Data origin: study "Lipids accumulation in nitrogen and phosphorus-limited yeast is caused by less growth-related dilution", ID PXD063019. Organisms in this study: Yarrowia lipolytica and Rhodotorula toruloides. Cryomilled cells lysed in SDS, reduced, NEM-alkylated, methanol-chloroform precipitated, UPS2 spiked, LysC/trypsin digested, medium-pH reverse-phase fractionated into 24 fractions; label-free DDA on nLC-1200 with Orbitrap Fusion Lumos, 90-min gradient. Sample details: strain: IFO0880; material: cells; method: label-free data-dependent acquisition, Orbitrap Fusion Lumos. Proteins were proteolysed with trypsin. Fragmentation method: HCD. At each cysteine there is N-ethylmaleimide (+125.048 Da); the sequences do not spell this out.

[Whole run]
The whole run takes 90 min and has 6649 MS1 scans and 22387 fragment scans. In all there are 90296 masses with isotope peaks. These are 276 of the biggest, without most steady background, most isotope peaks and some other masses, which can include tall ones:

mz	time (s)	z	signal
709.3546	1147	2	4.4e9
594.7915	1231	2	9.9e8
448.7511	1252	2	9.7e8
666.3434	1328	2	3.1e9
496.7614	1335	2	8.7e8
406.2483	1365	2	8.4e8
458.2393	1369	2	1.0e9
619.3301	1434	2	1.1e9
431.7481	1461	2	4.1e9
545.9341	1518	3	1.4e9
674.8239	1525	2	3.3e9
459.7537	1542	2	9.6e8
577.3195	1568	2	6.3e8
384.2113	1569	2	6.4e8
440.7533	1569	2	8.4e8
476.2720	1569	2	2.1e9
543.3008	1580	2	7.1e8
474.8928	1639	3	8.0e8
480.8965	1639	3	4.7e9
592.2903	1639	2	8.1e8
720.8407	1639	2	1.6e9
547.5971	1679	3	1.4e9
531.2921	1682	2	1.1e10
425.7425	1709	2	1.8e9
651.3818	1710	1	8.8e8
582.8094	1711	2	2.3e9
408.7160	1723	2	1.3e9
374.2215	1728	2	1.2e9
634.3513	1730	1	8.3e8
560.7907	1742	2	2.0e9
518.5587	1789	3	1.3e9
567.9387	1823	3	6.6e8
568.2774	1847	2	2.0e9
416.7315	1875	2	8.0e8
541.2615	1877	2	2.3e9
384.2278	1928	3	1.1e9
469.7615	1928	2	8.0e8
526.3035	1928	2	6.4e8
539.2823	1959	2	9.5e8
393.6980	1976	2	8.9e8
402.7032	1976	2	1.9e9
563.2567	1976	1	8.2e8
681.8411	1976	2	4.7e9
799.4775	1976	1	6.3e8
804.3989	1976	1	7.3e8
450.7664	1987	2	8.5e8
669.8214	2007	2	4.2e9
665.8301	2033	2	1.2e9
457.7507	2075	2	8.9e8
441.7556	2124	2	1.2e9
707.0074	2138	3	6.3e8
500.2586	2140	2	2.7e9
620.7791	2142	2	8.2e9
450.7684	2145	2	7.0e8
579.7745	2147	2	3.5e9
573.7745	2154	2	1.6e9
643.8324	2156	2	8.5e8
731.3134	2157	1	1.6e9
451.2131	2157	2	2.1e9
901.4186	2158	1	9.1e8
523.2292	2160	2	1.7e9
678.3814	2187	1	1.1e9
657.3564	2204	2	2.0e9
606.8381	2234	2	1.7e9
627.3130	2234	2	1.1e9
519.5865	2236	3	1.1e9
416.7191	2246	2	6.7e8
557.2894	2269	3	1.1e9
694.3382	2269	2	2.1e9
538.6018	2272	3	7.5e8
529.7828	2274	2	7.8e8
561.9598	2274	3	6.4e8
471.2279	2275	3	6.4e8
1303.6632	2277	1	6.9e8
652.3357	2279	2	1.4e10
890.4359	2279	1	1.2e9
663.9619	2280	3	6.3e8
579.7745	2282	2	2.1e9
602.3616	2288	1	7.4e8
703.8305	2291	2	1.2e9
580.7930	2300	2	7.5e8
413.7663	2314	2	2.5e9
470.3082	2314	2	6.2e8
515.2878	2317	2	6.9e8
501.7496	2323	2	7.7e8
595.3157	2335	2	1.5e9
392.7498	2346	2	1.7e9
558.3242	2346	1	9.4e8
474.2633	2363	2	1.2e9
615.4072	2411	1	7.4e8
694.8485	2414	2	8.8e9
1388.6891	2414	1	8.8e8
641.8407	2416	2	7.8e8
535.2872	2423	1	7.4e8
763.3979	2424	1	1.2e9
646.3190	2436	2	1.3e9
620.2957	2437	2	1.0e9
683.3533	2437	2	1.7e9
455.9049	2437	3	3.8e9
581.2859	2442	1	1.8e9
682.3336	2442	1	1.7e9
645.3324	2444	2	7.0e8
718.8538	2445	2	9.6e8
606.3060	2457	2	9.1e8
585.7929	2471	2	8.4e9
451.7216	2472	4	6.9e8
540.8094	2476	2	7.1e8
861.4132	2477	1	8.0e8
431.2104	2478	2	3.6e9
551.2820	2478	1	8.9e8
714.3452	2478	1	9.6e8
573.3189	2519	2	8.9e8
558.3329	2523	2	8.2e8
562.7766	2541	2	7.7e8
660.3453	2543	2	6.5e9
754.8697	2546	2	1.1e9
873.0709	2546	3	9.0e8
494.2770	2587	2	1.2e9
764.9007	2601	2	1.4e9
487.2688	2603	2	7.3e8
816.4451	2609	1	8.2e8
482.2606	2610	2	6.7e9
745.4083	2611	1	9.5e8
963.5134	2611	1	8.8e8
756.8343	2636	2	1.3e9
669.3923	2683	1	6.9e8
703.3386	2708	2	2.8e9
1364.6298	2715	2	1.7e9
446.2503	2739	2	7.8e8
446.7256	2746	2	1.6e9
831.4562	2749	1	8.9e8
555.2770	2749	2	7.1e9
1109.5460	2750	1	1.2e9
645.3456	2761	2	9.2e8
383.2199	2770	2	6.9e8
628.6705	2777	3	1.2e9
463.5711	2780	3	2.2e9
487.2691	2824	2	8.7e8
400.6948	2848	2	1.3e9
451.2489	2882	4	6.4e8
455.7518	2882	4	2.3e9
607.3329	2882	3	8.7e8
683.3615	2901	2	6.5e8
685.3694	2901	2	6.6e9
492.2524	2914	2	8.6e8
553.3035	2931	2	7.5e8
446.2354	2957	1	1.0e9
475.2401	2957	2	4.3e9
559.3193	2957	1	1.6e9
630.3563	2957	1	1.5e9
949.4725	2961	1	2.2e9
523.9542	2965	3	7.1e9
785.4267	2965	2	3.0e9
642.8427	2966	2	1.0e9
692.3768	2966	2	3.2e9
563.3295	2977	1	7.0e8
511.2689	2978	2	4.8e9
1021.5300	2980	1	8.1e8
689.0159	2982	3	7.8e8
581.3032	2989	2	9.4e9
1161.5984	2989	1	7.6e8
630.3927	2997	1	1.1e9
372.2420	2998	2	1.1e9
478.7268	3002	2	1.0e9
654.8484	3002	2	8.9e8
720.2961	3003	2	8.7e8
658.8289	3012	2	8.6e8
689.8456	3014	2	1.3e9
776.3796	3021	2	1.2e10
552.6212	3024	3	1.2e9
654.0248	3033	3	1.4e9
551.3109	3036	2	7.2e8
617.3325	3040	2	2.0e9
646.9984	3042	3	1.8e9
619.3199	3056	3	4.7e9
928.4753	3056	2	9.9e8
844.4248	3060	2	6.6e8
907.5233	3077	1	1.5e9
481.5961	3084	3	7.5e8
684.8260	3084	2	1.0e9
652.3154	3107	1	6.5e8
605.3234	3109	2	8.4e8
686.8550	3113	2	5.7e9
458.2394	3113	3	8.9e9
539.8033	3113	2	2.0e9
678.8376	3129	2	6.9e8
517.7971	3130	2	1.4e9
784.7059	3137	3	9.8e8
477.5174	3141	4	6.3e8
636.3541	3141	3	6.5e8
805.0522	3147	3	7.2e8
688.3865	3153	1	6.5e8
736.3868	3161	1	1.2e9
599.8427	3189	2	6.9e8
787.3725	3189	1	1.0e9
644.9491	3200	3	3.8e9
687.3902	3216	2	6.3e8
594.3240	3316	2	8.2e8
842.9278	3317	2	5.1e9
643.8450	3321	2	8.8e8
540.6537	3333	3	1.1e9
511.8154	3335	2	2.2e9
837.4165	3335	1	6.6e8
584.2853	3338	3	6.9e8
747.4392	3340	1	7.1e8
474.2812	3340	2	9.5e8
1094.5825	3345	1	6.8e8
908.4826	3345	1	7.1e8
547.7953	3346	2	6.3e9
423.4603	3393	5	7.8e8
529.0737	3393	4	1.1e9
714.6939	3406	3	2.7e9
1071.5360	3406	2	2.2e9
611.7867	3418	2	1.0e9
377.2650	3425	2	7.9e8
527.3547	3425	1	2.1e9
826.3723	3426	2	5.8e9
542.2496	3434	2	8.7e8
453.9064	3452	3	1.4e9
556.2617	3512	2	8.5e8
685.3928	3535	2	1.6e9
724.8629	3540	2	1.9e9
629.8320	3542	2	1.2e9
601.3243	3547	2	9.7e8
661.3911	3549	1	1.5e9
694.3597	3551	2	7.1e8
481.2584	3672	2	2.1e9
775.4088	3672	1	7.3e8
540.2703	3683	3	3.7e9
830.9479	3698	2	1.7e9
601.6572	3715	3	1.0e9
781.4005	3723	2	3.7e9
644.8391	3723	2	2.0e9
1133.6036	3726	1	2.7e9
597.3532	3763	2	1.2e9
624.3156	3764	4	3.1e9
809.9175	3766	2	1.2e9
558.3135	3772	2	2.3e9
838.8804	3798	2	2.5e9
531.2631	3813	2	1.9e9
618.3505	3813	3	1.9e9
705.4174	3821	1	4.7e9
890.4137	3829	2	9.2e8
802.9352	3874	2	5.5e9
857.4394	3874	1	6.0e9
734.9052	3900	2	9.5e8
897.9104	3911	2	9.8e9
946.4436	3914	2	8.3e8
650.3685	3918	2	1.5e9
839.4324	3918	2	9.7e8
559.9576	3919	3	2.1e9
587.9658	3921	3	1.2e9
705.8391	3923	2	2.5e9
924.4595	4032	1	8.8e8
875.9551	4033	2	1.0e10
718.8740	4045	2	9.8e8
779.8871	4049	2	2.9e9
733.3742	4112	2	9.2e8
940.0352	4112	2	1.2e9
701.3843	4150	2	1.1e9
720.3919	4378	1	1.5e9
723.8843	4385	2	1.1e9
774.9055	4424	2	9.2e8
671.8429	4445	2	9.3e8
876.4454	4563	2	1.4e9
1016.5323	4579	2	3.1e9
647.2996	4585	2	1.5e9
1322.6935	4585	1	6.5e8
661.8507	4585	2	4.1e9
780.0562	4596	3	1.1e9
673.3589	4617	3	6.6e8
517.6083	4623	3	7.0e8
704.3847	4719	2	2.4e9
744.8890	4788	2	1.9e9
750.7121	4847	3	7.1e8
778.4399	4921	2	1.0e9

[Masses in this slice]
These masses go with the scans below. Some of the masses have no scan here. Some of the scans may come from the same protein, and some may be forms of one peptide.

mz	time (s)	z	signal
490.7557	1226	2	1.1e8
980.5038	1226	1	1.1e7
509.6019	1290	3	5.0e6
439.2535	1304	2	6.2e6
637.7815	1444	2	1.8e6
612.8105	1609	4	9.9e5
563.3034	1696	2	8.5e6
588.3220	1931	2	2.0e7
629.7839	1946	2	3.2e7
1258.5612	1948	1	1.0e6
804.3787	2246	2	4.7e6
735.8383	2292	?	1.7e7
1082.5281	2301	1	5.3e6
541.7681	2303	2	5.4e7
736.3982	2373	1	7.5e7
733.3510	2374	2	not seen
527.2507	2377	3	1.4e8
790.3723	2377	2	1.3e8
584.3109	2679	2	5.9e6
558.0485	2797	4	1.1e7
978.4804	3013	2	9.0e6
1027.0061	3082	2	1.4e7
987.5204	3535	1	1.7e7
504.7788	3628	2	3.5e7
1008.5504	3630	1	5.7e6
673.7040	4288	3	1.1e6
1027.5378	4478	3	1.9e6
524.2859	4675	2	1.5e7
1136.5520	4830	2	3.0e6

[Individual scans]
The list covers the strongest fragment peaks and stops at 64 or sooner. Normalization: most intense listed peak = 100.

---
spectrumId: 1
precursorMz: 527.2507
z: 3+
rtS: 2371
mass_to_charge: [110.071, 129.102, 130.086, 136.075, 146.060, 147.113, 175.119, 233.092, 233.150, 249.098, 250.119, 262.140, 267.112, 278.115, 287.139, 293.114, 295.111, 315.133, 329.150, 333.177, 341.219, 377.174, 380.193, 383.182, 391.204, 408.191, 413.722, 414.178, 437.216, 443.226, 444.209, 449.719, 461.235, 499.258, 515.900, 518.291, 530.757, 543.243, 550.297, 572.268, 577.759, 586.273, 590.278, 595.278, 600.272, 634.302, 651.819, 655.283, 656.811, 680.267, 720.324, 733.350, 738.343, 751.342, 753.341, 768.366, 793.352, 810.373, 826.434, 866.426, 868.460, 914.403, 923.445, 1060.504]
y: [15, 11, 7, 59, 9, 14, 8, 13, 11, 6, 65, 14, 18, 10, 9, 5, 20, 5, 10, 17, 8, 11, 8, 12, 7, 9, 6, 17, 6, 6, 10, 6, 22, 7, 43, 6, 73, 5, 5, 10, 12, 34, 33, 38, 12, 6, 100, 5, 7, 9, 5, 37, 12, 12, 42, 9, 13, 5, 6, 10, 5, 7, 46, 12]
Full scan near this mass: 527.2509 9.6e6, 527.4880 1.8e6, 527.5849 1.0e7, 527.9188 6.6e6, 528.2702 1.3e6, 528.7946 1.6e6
Identified fragments: y1 +K 147.113; y2 +D 262.140; y3 +A 333.177; y4 +Q 461.235; y5 +E 590.278; y6 +Y 753.341; y6++ 377.174; y7 +L 866.426; y8 +G 923.445; y9 +H 1060.504; y9++ 530.757; y10++ +E 595.278; y11++ +L 651.819; y12++ +Y 733.350; b2 +NY 278.115; b5++ +LEH 329.150; y1-H2O 129.102; y1-NH3 130.086; y4-H2O 443.226; y4-NH3 444.209; y5-H2O 572.268; y10-H2O++ 586.273; b7-NH3 810.373; a2 250.119; internal YE 293.114; internal LEH 380.193; internal LEHG 437.216; Imm-H 110.071; Imm-Y 136.075
ID: NYLEHGLYEQADK (prob. 0.99)
Source protein: 26S proteasome non-ATPase regulatory subunit 3 (AAT19DRAFT_11805, A0A2S9ZVL0)

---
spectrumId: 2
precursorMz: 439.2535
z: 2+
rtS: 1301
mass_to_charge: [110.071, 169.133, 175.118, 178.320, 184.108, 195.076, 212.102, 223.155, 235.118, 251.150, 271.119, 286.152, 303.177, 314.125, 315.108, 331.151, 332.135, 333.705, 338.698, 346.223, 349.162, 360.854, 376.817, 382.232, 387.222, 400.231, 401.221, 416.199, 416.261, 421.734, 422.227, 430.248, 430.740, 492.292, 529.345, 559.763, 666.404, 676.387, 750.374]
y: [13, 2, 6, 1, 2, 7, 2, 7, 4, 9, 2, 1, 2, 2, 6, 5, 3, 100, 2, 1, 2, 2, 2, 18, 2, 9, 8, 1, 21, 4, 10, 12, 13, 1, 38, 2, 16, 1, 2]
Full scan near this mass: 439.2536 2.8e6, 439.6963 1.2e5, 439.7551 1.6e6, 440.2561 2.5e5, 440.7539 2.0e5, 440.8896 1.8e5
Identified fragments: none
ID: unknown

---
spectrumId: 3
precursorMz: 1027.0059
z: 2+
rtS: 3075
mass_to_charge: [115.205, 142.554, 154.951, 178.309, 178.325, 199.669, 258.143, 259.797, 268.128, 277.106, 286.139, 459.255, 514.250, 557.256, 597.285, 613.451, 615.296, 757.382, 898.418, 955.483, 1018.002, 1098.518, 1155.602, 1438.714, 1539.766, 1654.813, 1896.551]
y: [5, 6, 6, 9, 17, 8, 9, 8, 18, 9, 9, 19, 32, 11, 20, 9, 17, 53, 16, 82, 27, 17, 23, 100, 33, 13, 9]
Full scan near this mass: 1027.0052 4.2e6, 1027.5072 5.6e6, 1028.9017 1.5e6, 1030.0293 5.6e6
Identified fragments: y4 459.255; y7 +PNS 757.382; y9 +PT 955.483; y11 +SL 1155.602; y14 +PAD 1438.714; y15 +T 1539.766; b3 +PST 286.139; b5 +LD 514.250; b6 +T 615.296; b9 +PAD 898.418; b11 +SL 1098.518; b3-H2O 268.128; b6-H2O 597.285; a3 258.143; prec-H2O++ 1018.002
ID: PSTLDTPADSLPTPNSPSQK (prob. 0.90)
Source protein: Thioredoxin-like fold domain-containing protein (FGENESH: predicted gene_1.324, A0A0K3C6I0)

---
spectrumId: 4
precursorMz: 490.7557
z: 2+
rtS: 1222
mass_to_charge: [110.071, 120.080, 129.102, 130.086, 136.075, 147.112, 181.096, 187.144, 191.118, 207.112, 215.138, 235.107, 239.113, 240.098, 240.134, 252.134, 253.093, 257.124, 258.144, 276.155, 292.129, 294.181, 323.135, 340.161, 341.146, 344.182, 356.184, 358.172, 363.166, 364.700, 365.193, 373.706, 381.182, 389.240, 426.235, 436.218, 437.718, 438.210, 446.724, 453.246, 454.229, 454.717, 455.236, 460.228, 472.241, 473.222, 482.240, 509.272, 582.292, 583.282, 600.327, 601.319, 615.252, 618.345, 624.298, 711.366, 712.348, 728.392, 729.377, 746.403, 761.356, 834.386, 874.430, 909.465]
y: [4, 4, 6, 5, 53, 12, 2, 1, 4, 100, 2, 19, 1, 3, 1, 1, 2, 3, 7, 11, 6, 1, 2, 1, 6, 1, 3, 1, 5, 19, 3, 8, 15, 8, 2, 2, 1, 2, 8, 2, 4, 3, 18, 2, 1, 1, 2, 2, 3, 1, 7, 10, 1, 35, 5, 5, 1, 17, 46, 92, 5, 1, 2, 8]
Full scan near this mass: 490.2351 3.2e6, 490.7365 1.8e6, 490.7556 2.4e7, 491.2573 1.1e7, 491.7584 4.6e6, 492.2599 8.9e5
Identified fragments: y1 +K 147.112; y2 +E 276.155; y3 +L 389.240; y5 +QT 618.345; y6 +Q 746.403; y6++ 373.706; y7 +Y 909.465; y7++ 455.236; b2 +AY 235.107; b3 +Q 363.166; y1-H2O 129.102; y1-NH3 130.086; y2-H2O 258.144; y5-NH3 601.319; y6-H2O 728.392; y6-NH3 729.377; y6-H2O++ 364.700; y6-NH3++ 365.193; y7-NH3++ 446.724; a2 207.112; prec-NH3++ 482.240; internal TL-CO 187.144; internal TL 215.138; internal QQ 257.124; internal YQ 292.129; internal QQT-H2O 340.161; internal TLE 344.182; internal QQT 358.172; internal QTLE 472.241; Imm-Y 136.075
ID: AYQQTLEK (prob. 0.99)
Source protein: Phosphoenolpyruvate carboxykinase (ATP) (AAT19DRAFT_10841, A0A2S9ZY59)

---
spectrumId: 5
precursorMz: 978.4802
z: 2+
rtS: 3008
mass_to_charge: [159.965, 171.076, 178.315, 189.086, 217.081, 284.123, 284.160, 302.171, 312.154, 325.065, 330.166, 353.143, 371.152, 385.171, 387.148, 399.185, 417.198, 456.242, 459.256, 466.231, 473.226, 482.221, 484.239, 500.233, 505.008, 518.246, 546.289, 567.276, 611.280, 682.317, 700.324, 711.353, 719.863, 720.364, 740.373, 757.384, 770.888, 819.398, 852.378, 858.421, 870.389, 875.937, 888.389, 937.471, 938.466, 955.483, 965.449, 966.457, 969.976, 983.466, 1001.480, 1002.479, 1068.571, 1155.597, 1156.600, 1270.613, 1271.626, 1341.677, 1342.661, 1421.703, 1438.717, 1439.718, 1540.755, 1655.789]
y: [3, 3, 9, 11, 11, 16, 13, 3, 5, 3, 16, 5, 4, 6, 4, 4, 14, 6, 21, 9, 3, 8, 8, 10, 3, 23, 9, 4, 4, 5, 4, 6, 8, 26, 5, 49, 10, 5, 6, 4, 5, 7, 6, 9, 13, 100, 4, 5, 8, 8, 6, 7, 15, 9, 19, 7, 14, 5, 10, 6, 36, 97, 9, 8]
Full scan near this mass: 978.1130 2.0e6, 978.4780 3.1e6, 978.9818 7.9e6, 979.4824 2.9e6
Relative to scan 3, this peptide measures about 97.05 Da lighter. The peaks in common include scan 3's y4, y7, y9, y11 and y14. Shifted by that mass: scan 3's b3 to 189.086 (b2 here), b5 to 417.198 (b4 here), b6 to 518.246 (b5 here), b11 to 1001.480 (b10 here).
Identified fragments: y4 459.256; y5 +S 546.289; y7 +PN 757.384; y9 +PT 955.483; y10 +L 1068.571; y11 +S 1155.597; y13 +AD 1341.677; y14 +P 1438.717; y14++ 719.863; b2 +ST 189.086; b3 +L 302.171; b4 +D 417.198; b5 +T 518.246; b9 888.389; b10 +L 1001.480; y9-H2O 937.471; y9-NH3 938.466; y14-NH3 1421.703; y14-NH3++ 711.353; b2-H2O 171.076; b3-H2O 284.160; b4-H2O 399.185; b5-H2O 500.233; b9-H2O 870.389; b10-H2O 983.466; prec-NH3++ 969.976; internal DT 217.081; internal PAD 284.123; internal TLD-H2O 312.154; internal TLD 330.166; internal DTPA 385.171; internal PADSL 484.239; internal PNSPSQ 611.280; b10 isotope 1002.479
ID: STLDTPADSLPTPNSPSQK (prob. 0.99)
Source protein: Thioredoxin-like fold domain-containing protein (FGENESH: predicted gene_1.324, A0A0K3C6I0)

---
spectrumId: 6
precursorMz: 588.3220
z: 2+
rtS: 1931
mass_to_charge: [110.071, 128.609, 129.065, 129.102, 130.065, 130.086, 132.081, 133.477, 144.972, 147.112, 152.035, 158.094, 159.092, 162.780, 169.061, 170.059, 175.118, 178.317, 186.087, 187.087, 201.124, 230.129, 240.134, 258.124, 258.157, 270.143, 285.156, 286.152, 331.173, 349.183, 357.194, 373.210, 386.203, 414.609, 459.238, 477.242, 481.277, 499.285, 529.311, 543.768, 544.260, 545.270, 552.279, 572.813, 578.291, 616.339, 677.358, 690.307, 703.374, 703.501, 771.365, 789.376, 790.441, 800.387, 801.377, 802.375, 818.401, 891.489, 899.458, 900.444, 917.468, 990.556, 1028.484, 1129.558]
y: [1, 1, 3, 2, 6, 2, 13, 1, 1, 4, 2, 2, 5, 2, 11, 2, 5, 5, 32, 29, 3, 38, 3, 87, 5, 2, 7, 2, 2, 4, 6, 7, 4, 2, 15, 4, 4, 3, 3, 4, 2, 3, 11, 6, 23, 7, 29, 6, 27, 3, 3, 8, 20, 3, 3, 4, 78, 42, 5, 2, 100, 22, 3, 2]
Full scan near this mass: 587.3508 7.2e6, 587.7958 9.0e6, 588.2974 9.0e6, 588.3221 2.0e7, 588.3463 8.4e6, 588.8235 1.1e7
Identified fragments: y1 +R 175.118; y3 +SS 349.183; y4 +Q 477.242; y5 +T 578.291; y6 +V 677.358; y7 +L 790.441; y8 +T 891.489; y9 +V 990.556; b2 +GQ 186.087; b3 +V 285.156; b4 +T 386.203; b5 +L 499.285; y3-H2O 331.173; b2-NH3 169.061; b5-H2O 481.277; a2 158.094
ID: GQVTLVTQSSR (prob. 0.99)
Source protein: Arrestin-like N-terminal domain-containing protein (AAT19DRAFT_8426, A0A2T0AH72)

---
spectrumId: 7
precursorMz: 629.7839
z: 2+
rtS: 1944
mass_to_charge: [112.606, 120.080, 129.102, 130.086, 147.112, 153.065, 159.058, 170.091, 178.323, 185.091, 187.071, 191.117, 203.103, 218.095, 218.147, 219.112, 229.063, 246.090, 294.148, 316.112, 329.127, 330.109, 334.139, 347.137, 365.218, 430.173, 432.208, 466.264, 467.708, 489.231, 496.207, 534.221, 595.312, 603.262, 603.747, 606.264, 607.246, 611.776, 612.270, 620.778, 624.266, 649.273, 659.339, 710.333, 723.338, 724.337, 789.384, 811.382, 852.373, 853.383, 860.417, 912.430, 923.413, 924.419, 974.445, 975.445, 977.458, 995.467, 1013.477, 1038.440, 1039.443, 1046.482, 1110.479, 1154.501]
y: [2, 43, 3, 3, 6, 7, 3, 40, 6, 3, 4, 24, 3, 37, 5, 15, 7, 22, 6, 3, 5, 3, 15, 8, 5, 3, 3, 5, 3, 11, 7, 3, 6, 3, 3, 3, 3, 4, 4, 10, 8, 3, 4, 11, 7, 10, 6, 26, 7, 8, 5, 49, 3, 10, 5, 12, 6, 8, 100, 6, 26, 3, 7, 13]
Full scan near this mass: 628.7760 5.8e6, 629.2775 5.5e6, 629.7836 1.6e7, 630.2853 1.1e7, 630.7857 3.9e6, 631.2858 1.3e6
Identified fragments: y1 +K 147.112; y2 +A 218.147; y3 +F 365.218; y4 +T 466.264; y5 +E 595.312; y6 +D 710.333; y7 +T 811.382; y8 +T 912.430; y9 +T 1013.477; b2 +NM 246.090; b3 +T 347.137; y1-H2O 129.102; y1-NH3 130.086; y9-H2O 995.467; b2-NH3 229.063; b3-H2O 329.127; b3-NH3 330.109; b4-H2O 430.173; a2 218.095; prec-H2O++ 620.778; internal TT-H2O 185.091; internal TT 203.103; Imm-F 120.080
ID: NMTTTDETFAK (prob. 0.99)
Source protein: DNA replication complex GINS protein PSF1 (FGENESH: predicted gene_3.35, A0A0K3CA26)
Likely interfering peptide: FADAEVQSDM(+15.99)K (2+), giving b2 219.112; y2 294.148; b3 334.139; y4 496.207; b5 534.221; y5 624.266; y7 852.373; y8 923.413; y9 1038.440

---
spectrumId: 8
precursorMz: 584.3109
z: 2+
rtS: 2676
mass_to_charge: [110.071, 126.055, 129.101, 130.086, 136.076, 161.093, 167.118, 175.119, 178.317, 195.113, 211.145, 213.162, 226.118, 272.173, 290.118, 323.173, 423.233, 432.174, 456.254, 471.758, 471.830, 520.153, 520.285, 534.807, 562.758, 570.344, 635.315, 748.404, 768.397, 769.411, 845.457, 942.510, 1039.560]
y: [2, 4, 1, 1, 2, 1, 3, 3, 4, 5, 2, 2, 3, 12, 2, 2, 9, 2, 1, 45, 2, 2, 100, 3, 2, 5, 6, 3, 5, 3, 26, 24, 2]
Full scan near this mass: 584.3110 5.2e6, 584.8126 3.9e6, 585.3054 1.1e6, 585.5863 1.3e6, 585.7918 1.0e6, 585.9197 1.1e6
Identified fragments: y1 +R 175.119; y2 +P 272.173; y5 +AYE 635.315; y6 +L 748.404; y7 +P 845.457; y7++ 423.233; y8 +P 942.510; y8++ 471.758; y9 +P 1039.560; y9++ 520.285; b3 +GAP 226.118; b4 +P 323.173; internal PP-CO 167.118; internal PP 195.113; internal PL 211.145; Imm-Y 136.076
ID: GAPPPLAYEPR (prob. 0.99)
Source protein: Arrestin-like N-terminal domain-containing protein (AAT19DRAFT_8426, A0A2T0AH72)

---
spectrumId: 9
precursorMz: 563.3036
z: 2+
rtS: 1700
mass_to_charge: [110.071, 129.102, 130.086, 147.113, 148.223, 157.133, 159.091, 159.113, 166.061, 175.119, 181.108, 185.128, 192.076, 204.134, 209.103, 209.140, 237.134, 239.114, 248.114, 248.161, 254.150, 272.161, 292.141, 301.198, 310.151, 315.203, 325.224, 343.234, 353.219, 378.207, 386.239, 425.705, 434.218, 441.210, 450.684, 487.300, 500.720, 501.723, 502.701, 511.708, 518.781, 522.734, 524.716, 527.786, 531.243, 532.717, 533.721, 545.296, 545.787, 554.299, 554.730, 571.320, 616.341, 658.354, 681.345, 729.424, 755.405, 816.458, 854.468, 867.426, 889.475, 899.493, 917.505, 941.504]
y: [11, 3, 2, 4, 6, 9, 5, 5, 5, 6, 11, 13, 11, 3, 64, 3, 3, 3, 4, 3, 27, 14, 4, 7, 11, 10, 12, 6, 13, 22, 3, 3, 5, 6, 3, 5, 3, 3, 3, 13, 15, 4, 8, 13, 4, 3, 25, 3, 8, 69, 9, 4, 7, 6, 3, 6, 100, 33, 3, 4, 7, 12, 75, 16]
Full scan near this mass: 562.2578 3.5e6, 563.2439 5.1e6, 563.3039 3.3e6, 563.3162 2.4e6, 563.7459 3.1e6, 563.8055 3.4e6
Identified fragments: y1 +R 175.119; y4 +QAI 487.300; y5 +E 616.341; y6 +L 729.424; y7 +S 816.458; y8 +T 917.505; y9++ +H 527.786; b2 +AH 209.103; b3 +T 310.151; y8-H2O 899.493; y9-H2O++ 518.781; b3-H2O 292.141; a2 181.108; prec-H2O++ 554.299; internal AI-CO 157.133; internal AI 185.128; internal HT 239.114; Imm-H 110.071
ID: AHTSLEQAIR (prob. 0.99)
Source protein: 26S proteasome non-ATPase regulatory subunit 3 (AAT19DRAFT_11805, A0A2S9ZVL0)

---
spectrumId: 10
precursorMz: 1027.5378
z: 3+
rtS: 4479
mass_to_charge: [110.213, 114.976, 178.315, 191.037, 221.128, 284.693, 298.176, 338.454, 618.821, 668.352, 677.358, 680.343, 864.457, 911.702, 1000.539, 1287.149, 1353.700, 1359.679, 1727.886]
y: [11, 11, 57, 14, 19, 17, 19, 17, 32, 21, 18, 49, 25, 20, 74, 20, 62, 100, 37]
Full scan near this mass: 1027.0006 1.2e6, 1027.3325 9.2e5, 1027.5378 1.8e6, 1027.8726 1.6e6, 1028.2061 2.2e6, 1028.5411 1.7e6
Identified fragments: y9 1000.539; y12 +PFD 1359.679; y12++ 680.343; y16 1727.886; y16++ 864.457; b12 1353.700; b12++ 677.358; b11-H2O++ 618.821; b12-H2O++ 668.352; internal TVP 298.176
ID: LTRPVDQQSQTVPVTAPFDPTLADLSQR (prob. 0.60)
Source protein: BY PROTMAP: gi|647397543|emb|CDR40643.1| RHTO0S05e05754g1_1 [Rhodosporidium toruloides] (FGENESH: predicted gene_12.95, A0A0K3CK45), if the peptide is right

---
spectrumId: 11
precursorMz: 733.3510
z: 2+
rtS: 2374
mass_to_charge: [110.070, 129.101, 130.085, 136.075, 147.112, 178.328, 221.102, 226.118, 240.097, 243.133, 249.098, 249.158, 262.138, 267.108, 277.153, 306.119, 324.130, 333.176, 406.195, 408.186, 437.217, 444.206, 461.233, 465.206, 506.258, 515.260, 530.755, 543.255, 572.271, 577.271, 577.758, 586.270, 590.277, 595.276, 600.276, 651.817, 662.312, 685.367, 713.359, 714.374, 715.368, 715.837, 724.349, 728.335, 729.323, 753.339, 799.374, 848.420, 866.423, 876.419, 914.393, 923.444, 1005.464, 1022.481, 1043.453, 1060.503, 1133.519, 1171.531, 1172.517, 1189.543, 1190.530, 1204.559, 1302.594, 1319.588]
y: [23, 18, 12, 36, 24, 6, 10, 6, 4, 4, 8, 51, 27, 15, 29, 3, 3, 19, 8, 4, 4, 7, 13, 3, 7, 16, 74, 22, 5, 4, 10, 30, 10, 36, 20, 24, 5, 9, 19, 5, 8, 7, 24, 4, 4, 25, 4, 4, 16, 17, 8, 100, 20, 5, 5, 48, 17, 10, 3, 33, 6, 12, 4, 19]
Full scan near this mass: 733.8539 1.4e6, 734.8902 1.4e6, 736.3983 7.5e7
Compared with scan 1, the neutral mass is about 114.04 Da lighter. Recurring here: scan 1's y5, y6, y7, y8, y9, y9++, y10++ and y11++.
Identified fragments: y1 +K 147.112; y2 +D 262.138; y3 +A 333.176; y4 +Q 461.233; y5 +E 590.277; y6 +Y 753.339; y7 +L 866.423; y8 +G 923.444; y9 +H 1060.503; y9++ 530.755; y10 +E 1189.543; y10++ 595.276; y11++ +L 651.817; b2 +YL 277.153; b3 +E 406.195; b4 +H 543.255; b5 +G 600.276; b6 +L 713.359; b7 +Y 876.419; b8 +E 1005.464; b9 +Q 1133.519; b10 +A 1204.559; b11 +D 1319.588; y1-H2O 129.101; y1-NH3 130.085; y4-NH3 444.206; y5-H2O 572.271; y7-H2O 848.420; y10-H2O 1171.531; y10-NH3 1172.517; y10-H2O++ 586.270; a2 249.158; a4 515.260; a6 685.367; prec-H2O++ 724.349; internal LE 243.133; internal EH-H2O 249.098; internal EH 267.108; internal EHG-H2O 306.119; internal EHG 324.130; Imm-H 110.070; Imm-Y 136.075
ID: YLEHGLYEQADK (prob. 0.99)
Source protein: 26S proteasome non-ATPase regulatory subunit 3 (AAT19DRAFT_11805, A0A2S9ZVL0)

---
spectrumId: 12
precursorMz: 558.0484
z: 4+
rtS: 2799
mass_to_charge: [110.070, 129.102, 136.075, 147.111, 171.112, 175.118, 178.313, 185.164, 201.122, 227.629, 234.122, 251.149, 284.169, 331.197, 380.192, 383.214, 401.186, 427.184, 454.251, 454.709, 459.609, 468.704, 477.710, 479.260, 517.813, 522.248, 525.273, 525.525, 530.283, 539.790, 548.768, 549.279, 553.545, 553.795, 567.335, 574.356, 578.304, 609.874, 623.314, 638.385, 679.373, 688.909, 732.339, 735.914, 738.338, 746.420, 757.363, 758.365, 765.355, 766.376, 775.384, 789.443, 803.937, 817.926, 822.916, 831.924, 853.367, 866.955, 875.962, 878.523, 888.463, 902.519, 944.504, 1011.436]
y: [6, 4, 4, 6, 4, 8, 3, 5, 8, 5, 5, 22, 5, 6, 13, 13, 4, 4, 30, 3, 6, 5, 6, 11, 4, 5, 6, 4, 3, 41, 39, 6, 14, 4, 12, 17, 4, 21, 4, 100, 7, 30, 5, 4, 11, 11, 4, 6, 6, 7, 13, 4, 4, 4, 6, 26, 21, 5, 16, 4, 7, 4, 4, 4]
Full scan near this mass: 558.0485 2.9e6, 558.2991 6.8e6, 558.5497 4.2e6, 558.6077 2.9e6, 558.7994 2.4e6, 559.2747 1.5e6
Identified fragments: y1 +R 175.118; y3 +AH 383.214; y4 +A 454.251; y4++ 227.629; y5 +L 567.335; y5++ 284.169; y8 +PTL 878.523; y9++ +R 517.813; y10++ +L 574.356; y11++ +A 609.874; y12++ +G 638.385; y13++ +T 688.909; y13+++ 459.609; y14++ +D 746.420; y15++ +D 803.937; y17++ +SG 875.962; b2 +LH 251.149; b3 +E 380.192; b4 +V 479.260; b6 +SG 623.314; b7 +D 738.338; b8 +D 853.367; b8++ 427.184; b9++ +T 477.710; b10 +G 1011.436; b15++ 775.384; b16++ +L 831.924; b17++ +L 888.463; y17-H2O++ 866.955; b9-H2O++ 468.704; b15-H2O++ 766.376; b16-H2O++ 822.916; prec-H2O++++ 553.545; prec-NH3++++ 553.795; Imm-H 110.070
ID: LHEVSGDDTGALRPTLLAAHR (prob. 0.99)
Source protein: 26S proteasome non-ATPase regulatory subunit 3 (AAT19DRAFT_11805, A0A2S9ZVL0)

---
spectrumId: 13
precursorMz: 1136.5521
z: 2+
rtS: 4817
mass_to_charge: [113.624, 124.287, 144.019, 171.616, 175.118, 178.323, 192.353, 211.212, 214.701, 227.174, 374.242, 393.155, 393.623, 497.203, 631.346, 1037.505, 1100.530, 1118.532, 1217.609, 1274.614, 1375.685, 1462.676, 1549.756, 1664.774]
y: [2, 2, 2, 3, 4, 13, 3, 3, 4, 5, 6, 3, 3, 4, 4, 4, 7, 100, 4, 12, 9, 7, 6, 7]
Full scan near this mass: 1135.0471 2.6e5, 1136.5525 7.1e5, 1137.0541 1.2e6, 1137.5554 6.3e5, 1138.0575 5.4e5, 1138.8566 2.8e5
Identified fragments: y1 +R 175.118; y5 631.346; y10 1118.532; y11 +V 1217.609; y12 +G 1274.614; y13 +T 1375.685; y14 +S 1462.676; y15 +S 1549.756; y16 +D 1664.774; b2 +LL 227.174; b3 +F 374.242; y10-H2O 1100.530; b10-H2O 1037.505; internal FYAD 497.203
ID: LLFYADSSTGVPSSTDDLLDR (prob. 0.99)
Source protein: Arrestin-like N-terminal domain-containing protein (AAT19DRAFT_8426, A0A2T0AH72)

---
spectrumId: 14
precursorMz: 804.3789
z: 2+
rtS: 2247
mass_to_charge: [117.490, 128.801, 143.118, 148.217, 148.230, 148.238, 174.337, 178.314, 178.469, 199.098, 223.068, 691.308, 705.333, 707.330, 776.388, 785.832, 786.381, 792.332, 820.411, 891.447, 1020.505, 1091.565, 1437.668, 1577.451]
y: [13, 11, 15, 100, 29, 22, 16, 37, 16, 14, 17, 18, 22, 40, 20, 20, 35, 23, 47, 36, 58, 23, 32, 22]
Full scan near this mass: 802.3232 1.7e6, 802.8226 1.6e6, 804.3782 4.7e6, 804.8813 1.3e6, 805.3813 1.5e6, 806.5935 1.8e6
Identified fragments: y7 707.330; y8 +L 820.411; y9 +A 891.447; y10 +E 1020.505; y15 1437.668; a2 143.118
ID: AVGDSSAEALSAETSGR (prob. 0.90)
Source protein: BY PROTMAP: gi|472585459|gb|EMS23013.1| Usp (Universal stress protein) family protein [Rhodosporidium toruloides NP11] gi|647399427|emb|CDR44189.1| RHTO0S09e01024g1_1 [Rhodosporidium toruloides] (FGENESH: predicted gene_11.294, A0A0K3CMM8)

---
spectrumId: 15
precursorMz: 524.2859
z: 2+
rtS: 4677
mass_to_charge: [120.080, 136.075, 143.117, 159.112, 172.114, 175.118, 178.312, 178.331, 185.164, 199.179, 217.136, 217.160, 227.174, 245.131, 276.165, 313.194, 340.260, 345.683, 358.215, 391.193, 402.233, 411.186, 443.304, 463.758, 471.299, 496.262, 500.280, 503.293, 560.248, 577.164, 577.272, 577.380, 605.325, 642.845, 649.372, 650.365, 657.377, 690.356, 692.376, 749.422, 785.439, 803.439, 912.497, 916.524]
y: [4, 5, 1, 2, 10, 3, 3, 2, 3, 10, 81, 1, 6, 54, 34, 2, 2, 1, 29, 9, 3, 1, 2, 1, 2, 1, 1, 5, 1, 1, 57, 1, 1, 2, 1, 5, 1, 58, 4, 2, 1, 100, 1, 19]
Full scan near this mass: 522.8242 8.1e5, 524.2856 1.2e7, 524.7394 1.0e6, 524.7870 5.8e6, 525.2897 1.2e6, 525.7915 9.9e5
Identified fragments: y1 +R 175.118; y2 +T 276.165; y3 +D 391.193; y4 +W 577.272; y5 +L 690.356; y5++ 345.683; y6 +L 803.439; y7 +L 916.524; b2 +ML 245.131; b3 +L 358.215; b4 +L 471.299; b5 +W 657.377; y4-NH3 560.248; a2 217.136; a4 443.304; internal LL-CO 199.179; internal LL 227.174; internal LLL 340.260
ID: MLLLWDTR (prob. 0.99)
Source protein: RHTO0S03e11672g1_1 (RHTO0S_03e11672g, A0A061AM70)

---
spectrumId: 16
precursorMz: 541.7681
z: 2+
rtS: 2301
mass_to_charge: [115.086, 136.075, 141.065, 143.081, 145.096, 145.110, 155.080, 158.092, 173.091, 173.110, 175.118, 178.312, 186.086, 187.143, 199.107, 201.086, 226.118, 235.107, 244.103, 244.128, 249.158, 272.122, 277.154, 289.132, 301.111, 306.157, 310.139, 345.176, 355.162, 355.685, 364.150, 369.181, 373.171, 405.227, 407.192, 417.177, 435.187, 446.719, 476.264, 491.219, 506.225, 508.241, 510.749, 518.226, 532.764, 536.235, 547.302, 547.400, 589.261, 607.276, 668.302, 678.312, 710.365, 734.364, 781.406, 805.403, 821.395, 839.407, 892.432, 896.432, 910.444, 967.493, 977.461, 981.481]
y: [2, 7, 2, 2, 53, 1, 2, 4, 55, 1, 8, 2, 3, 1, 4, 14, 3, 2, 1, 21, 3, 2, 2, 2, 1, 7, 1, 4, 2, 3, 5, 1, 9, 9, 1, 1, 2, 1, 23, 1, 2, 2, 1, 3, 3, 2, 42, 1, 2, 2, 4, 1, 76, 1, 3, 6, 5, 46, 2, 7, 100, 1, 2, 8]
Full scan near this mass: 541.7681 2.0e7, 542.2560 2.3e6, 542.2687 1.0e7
Identified fragments: y1 +R 175.118; y2 +M 306.157; y3 +V 405.227; y4 +A 476.264; y5 +A 547.302; y6 +Y 710.365; y6++ 355.685; y7 +E 839.407; y8 +A 910.444; y9 +A 981.481; b2 +TA 173.091; b3 +A 244.128; b4 +E 373.171; b5 +Y 536.235; b6 +A 607.276; b7 +A 678.312; y1-NH3 158.092; y2-NH3 289.132; y7-H2O 821.395; y8-H2O 892.432; y8-H2O++ 446.719; b2-H2O 155.080; b3-H2O 226.118; b4-H2O 355.162; b5-H2O 518.226; b6-H2O 589.261; a2 145.096; a4 345.176; a5 508.241; prec-H2O++ 532.764; internal AA-CO 115.086; internal AA 143.081; internal AE 201.086; internal YA 235.107; internal AAE 272.122; internal AEY 364.150; internal AAEY 435.187; Imm-Y 136.075
ID: TAAEYAAVMR (prob. 0.99)
Source protein: Mitochondrial protein (FGENESH: predicted gene_6.68, A0A0K3CFL5)

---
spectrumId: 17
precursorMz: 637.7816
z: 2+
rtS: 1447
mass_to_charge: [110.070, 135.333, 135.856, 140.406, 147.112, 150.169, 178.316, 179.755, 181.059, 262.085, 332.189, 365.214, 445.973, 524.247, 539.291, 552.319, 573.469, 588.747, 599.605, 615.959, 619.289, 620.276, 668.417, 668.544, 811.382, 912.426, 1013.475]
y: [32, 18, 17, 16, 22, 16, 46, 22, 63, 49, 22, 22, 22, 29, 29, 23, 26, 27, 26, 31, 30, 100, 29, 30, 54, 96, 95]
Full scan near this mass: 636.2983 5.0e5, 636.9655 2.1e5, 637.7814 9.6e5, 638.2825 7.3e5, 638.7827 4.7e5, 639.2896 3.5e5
Against scan 7, the neutral mass is about 16.00 Da heavier. Recurring here: that scan's y1, y3, y7, y8 and y9. Shifted by that mass: scan 7's b2 to 262.085.
Identified fragments: y1 +K 147.112; y3 +FA 365.214; y7 811.382; y8 +T 912.426; y9 +T 1013.475; b2 +NM(+15.99) 262.085
ID: NM(+15.99)TTTDETFAK (prob. 0.99)
Source protein: DNA replication complex GINS protein PSF1 (FGENESH: predicted gene_3.35, A0A0K3CA26)

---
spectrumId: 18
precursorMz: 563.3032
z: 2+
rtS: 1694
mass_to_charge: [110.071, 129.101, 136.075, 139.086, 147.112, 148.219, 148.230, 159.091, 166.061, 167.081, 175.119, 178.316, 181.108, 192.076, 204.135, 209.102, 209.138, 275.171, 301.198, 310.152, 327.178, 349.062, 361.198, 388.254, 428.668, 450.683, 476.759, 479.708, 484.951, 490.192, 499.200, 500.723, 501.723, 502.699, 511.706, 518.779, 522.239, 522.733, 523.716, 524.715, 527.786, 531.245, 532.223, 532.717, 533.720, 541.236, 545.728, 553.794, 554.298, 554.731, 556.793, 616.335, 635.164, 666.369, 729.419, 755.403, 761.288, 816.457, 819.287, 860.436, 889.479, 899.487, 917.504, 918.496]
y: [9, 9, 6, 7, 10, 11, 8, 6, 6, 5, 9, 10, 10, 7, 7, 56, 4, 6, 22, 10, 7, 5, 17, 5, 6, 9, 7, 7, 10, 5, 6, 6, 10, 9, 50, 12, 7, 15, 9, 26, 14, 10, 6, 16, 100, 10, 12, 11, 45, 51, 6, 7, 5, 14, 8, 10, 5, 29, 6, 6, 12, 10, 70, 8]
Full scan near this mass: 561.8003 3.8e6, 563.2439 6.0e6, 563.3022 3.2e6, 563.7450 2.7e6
Same precursor as scan 9 and at about the same time. The peaks in common include that scan's b2, b3, y1, y5, y6, y7, y8 and y9++.
Identified fragments: y1 +R 175.119; y5 616.335; y6 +L 729.419; y7 +S 816.457; y8 +T 917.504; y9++ +H 527.786; b2 +AH 209.102; b3 +T 310.152; y8-H2O 899.487; y9-H2O++ 518.779; a2 181.108; prec-H2O++ 554.298; Imm-H 110.071
ID: AHTSLEQAIR (prob. 0.99)
Source protein: 26S proteasome non-ATPase regulatory subunit 3 (AAT19DRAFT_11805, A0A2S9ZVL0)

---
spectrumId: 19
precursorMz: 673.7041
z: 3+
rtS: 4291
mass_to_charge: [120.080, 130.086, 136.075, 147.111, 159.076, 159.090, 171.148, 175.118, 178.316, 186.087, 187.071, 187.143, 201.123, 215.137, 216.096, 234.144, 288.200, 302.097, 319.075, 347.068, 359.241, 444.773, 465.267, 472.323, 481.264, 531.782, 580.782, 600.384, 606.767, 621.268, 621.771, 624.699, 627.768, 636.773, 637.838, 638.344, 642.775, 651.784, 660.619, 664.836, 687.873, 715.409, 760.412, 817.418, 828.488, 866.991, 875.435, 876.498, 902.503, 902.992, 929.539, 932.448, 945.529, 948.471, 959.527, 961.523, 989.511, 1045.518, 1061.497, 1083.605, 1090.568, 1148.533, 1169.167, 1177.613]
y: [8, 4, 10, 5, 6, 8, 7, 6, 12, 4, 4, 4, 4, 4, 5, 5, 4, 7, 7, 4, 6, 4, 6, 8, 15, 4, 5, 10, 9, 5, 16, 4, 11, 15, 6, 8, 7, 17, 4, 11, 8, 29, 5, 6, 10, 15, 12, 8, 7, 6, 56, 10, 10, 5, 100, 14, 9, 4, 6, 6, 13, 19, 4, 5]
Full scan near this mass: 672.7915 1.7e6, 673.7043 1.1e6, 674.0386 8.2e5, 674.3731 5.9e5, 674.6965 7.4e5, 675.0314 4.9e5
Identified fragments: none
ID: not identified

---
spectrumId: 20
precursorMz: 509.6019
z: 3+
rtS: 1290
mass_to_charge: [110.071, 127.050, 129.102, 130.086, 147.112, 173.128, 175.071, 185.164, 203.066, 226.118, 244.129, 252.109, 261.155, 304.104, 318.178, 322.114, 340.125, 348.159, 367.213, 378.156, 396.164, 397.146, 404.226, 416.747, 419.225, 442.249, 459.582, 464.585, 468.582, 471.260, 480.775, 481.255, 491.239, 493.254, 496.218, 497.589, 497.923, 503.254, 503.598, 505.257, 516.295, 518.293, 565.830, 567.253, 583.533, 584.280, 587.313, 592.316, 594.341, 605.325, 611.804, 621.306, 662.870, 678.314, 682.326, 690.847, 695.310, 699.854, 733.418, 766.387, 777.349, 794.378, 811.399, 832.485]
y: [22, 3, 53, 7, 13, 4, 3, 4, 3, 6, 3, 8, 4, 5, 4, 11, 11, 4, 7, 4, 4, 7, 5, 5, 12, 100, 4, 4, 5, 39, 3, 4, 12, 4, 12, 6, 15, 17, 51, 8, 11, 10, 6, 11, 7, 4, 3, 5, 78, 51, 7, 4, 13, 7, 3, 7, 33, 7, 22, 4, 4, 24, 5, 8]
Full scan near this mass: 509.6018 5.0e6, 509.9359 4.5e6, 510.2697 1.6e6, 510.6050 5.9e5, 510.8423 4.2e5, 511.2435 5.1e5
Identified fragments: y1 +K 147.112; y2 +N 261.155; y3 +G 318.178; y4 +T 419.225; y5 +V 518.293; y6 +S 605.325; y7 +K 733.418; y7++ 367.213; y8 +V 832.485; y8++ 416.747; y9++ +Q 480.775; y10++ +A 516.295; y11++ +V 565.830; y12++ +G 594.341; y13++ +H 662.870; y13+++ 442.249; y14+++ +S 471.260; b2 +DS 203.066; b3 +H 340.125; b4 +G 397.146; b5 +V 496.218; b6 +A 567.253; b7 +Q 695.310; b7++ 348.159; b8 +V 794.378; b10++ +KS 505.257; b14++ 690.847; y1-H2O 129.102; y1-NH3 130.086; y2-NH3 244.129; y6-H2O 587.313; b3-H2O 322.114; b8-NH3 777.349; b14-NH3++ 682.326; a2 175.071; a8 766.387; prec-H2O+++ 503.598; Imm-H 110.071
ID: DSHGVAQVKSVTGNK (prob. 0.99)
Source protein: 40S ribosomal protein S13, variant (AAT19DRAFT_11141, A0A061BLG3)

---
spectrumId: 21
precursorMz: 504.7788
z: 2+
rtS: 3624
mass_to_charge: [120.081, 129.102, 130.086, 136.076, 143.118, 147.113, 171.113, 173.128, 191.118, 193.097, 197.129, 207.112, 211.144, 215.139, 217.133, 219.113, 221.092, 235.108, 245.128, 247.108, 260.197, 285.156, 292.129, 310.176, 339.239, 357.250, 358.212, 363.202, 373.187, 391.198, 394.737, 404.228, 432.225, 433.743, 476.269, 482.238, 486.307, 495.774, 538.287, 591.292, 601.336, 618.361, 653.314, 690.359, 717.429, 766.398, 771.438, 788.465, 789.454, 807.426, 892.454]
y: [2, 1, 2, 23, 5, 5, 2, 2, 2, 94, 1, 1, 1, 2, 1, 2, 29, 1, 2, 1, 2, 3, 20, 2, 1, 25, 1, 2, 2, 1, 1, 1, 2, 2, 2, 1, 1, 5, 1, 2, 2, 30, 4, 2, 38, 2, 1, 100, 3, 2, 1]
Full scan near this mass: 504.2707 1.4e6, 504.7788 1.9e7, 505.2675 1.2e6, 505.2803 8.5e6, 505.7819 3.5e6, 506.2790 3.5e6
Identified fragments: y1 +K 147.113; y2 +L 260.197; y3 +P 357.250; y5 +NF 618.361; y6 +V 717.429; y7 +A 788.465; y7++ 394.737; y8++ +Y 476.269; b2 +GY 221.092; b3 +A 292.129; b4 +V 391.198; y1-H2O 129.102; y1-NH3 130.086; y3-H2O 339.239; y4-H2O 486.307; y5-NH3 601.336; y7-NH3 771.438; b4-H2O 373.187; a2 193.097; a4 363.202; prec-H2O++ 495.774; internal AV-CO 143.118; internal AV 171.113; internal YA-CO 207.112; internal PL 211.144; internal FP-CO 217.133; internal YA 235.108; internal FP 245.128; internal AVN 285.156; internal FPL 358.212; internal AVNF 432.225; Imm-F 120.081; Imm-Y 136.076
ID: GYAVNFPLK (prob. 0.99)
Source protein: histone deacetylase (AAT19DRAFT_16078, A0A2T0A5N9)

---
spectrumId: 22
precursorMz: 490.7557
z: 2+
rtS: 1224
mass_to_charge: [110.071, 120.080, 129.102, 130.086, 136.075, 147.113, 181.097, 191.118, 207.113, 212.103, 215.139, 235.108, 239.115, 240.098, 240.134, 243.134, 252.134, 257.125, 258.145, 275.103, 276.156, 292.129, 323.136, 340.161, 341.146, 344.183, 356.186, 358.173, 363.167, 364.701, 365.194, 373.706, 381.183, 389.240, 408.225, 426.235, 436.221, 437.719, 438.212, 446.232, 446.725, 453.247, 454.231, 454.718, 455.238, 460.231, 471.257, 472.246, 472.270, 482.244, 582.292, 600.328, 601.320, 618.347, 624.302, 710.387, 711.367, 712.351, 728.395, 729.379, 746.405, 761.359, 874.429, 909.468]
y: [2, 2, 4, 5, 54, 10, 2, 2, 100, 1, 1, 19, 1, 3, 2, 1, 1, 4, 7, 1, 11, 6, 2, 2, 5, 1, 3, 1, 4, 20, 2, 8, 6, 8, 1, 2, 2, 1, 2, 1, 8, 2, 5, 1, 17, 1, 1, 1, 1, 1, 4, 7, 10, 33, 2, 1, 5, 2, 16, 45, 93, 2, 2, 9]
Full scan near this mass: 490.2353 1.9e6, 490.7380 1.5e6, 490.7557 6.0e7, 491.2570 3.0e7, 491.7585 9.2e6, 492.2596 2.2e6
The same precursor as scan 4 and at about the same time. Recurring here: that scan's y1, y2, y3, y5, y6, y6++, y7 and y7++.
Identified fragments: y1 +K 147.113; y2 +E 276.156; y3 +L 389.240; y5 +QT 618.347; y6 +Q 746.405; y6++ 373.706; y7 +Y 909.468; y7++ 455.238; b2 +AY 235.108; b3 +Q 363.167; y1-H2O 129.102; y1-NH3 130.086; y2-H2O 258.145; y5-NH3 601.320; y6-H2O 728.395; y6-NH3 729.379; y6-H2O++ 364.701; y6-NH3++ 365.194; y7-H2O++ 446.232; y7-NH3++ 446.725; a2 207.113; prec-NH3++ 482.244; internal TL 215.139; internal LE 243.134; internal QQ 257.125; internal YQ 292.129; internal QQT-H2O 340.161; internal TLE 344.183; internal QQT 358.173; internal QQTL 471.257; Imm-Y 136.075
ID: AYQQTLEK (prob. 0.99)
Source protein: Phosphoenolpyruvate carboxykinase (ATP) (AAT19DRAFT_10841, A0A2S9ZY59)

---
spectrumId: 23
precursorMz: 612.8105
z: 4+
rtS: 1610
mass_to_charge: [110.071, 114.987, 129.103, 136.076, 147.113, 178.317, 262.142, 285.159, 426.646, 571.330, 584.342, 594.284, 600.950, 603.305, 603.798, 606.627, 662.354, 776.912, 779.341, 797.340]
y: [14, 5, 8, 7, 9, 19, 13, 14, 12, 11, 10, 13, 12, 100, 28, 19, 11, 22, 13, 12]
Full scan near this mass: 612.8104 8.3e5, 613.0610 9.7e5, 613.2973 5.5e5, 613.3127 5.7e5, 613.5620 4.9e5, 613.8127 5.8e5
Identified fragments: none
ID: none found

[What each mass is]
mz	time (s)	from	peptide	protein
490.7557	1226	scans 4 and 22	AYQQTLEK	Phosphoenolpyruvate carboxykinase (ATP) (A0A2S9ZY59)
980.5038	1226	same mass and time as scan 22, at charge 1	AYQQTLEK	Phosphoenolpyruvate carboxykinase (ATP) (A0A2S9ZY59)
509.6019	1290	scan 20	DSHGVAQVKSVTGNK	40S ribosomal protein S13, variant (A0A061BLG3)
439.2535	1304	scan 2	not assigned	-
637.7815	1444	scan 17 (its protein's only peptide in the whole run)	NM(+15.99)TTTDETFAK	DNA replication complex GINS protein PSF1 (A0A0K3CA26) (rests on one peptide)
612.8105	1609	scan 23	not assigned	-
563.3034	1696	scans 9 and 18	AHTSLEQAIR	26S proteasome non-ATPase regulatory subunit 3 (A0A2S9ZVL0)
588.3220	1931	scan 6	GQVTLVTQSSR	Arrestin-like N-terminal domain-containing protein (A0A2T0AH72)
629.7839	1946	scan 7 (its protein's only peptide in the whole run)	NMTTTDETFAK	DNA replication complex GINS protein PSF1 (A0A0K3CA26) (rests on one peptide)
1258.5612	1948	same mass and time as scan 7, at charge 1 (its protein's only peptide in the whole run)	NMTTTDETFAK	DNA replication complex GINS protein PSF1 (A0A0K3CA26) (rests on one peptide)
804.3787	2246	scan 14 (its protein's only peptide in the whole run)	AVGDSSAEALSAETSGR	BY PROTMAP: gi|472585459|gb|EMS23013.1| Usp (Universal stress protein) family protein [Rhodosporidium toruloides NP11] gi|647399427|emb|CDR44189.1| RHTO0S09e01024g1_1 [Rhodosporidium toruloides] (A0A0K3CMM8) (rests on one peptide)
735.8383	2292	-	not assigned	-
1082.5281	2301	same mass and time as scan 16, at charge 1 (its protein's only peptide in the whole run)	TAAEYAAVMR	Mitochondrial protein (A0A0K3CFL5) (rests on one peptide)
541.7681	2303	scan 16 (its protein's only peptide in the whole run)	TAAEYAAVMR	Mitochondrial protein (A0A0K3CFL5) (rests on one peptide)
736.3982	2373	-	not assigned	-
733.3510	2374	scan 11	YLEHGLYEQADK	26S proteasome non-ATPase regulatory subunit 3 (A0A2S9ZVL0)
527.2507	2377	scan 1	NYLEHGLYEQADK	26S proteasome non-ATPase regulatory subunit 3 (A0A2S9ZVL0)
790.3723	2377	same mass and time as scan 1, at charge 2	NYLEHGLYEQADK	26S proteasome non-ATPase regulatory subunit 3 (A0A2S9ZVL0)
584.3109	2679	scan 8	GAPPPLAYEPR	Arrestin-like N-terminal domain-containing protein (A0A2T0AH72)
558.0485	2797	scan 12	LHEVSGDDTGALRPTLLAAHR	26S proteasome non-ATPase regulatory subunit 3 (A0A2S9ZVL0)
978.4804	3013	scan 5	STLDTPADSLPTPNSPSQK	Thioredoxin-like fold domain-containing protein (A0A0K3C6I0)
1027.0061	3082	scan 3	PSTLDTPADSLPTPNSPSQK	Thioredoxin-like fold domain-containing protein (A0A0K3C6I0)
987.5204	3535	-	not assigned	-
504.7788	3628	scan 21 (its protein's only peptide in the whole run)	GYAVNFPLK	histone deacetylase (A0A2T0A5N9) (rests on one peptide)
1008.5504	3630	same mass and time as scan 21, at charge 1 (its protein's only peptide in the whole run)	GYAVNFPLK	histone deacetylase (A0A2T0A5N9) (rests on one peptide)
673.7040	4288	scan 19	not assigned	-
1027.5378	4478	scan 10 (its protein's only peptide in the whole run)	LTRPVDQQSQTVPVTAPFDPTLADLSQR (uncertain)	BY PROTMAP: gi|647397543|emb|CDR40643.1| RHTO0S05e05754g1_1 [Rhodosporidium toruloides] (A0A0K3CK45), if the peptide is right (rests on one peptide)
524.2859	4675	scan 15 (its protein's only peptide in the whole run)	MLLLWDTR	RHTO0S03e11672g1_1 (A0A061AM70) (rests on one peptide)
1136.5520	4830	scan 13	LLFYADSSTGVPSSTDDLLDR	Arrestin-like N-terminal domain-containing protein (A0A2T0AH72)

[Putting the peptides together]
- Scans 1, 9, 11, 12 and 18: 4 peptides of 26S proteasome non-ATPase regulatory subunit 3 (AAT19DRAFT_11805, A0A2S9ZVL0). These scans cover residues 220-240, 261-273 and 310-319 of its 565 residues.
- Scans 3 and 5: 2 peptides of Thioredoxin-like fold domain-containing protein (FGENESH: predicted gene_1.324, A0A0K3C6I0). These scans cover residues 2-21 of its 319 residues.
- Scans 6, 8 and 13: 3 peptides of Arrestin-like N-terminal domain-containing protein (AAT19DRAFT_8426, A0A2T0AH72). These scans cover residues 56-66, 252-272 and 278-288 of its 594 residues.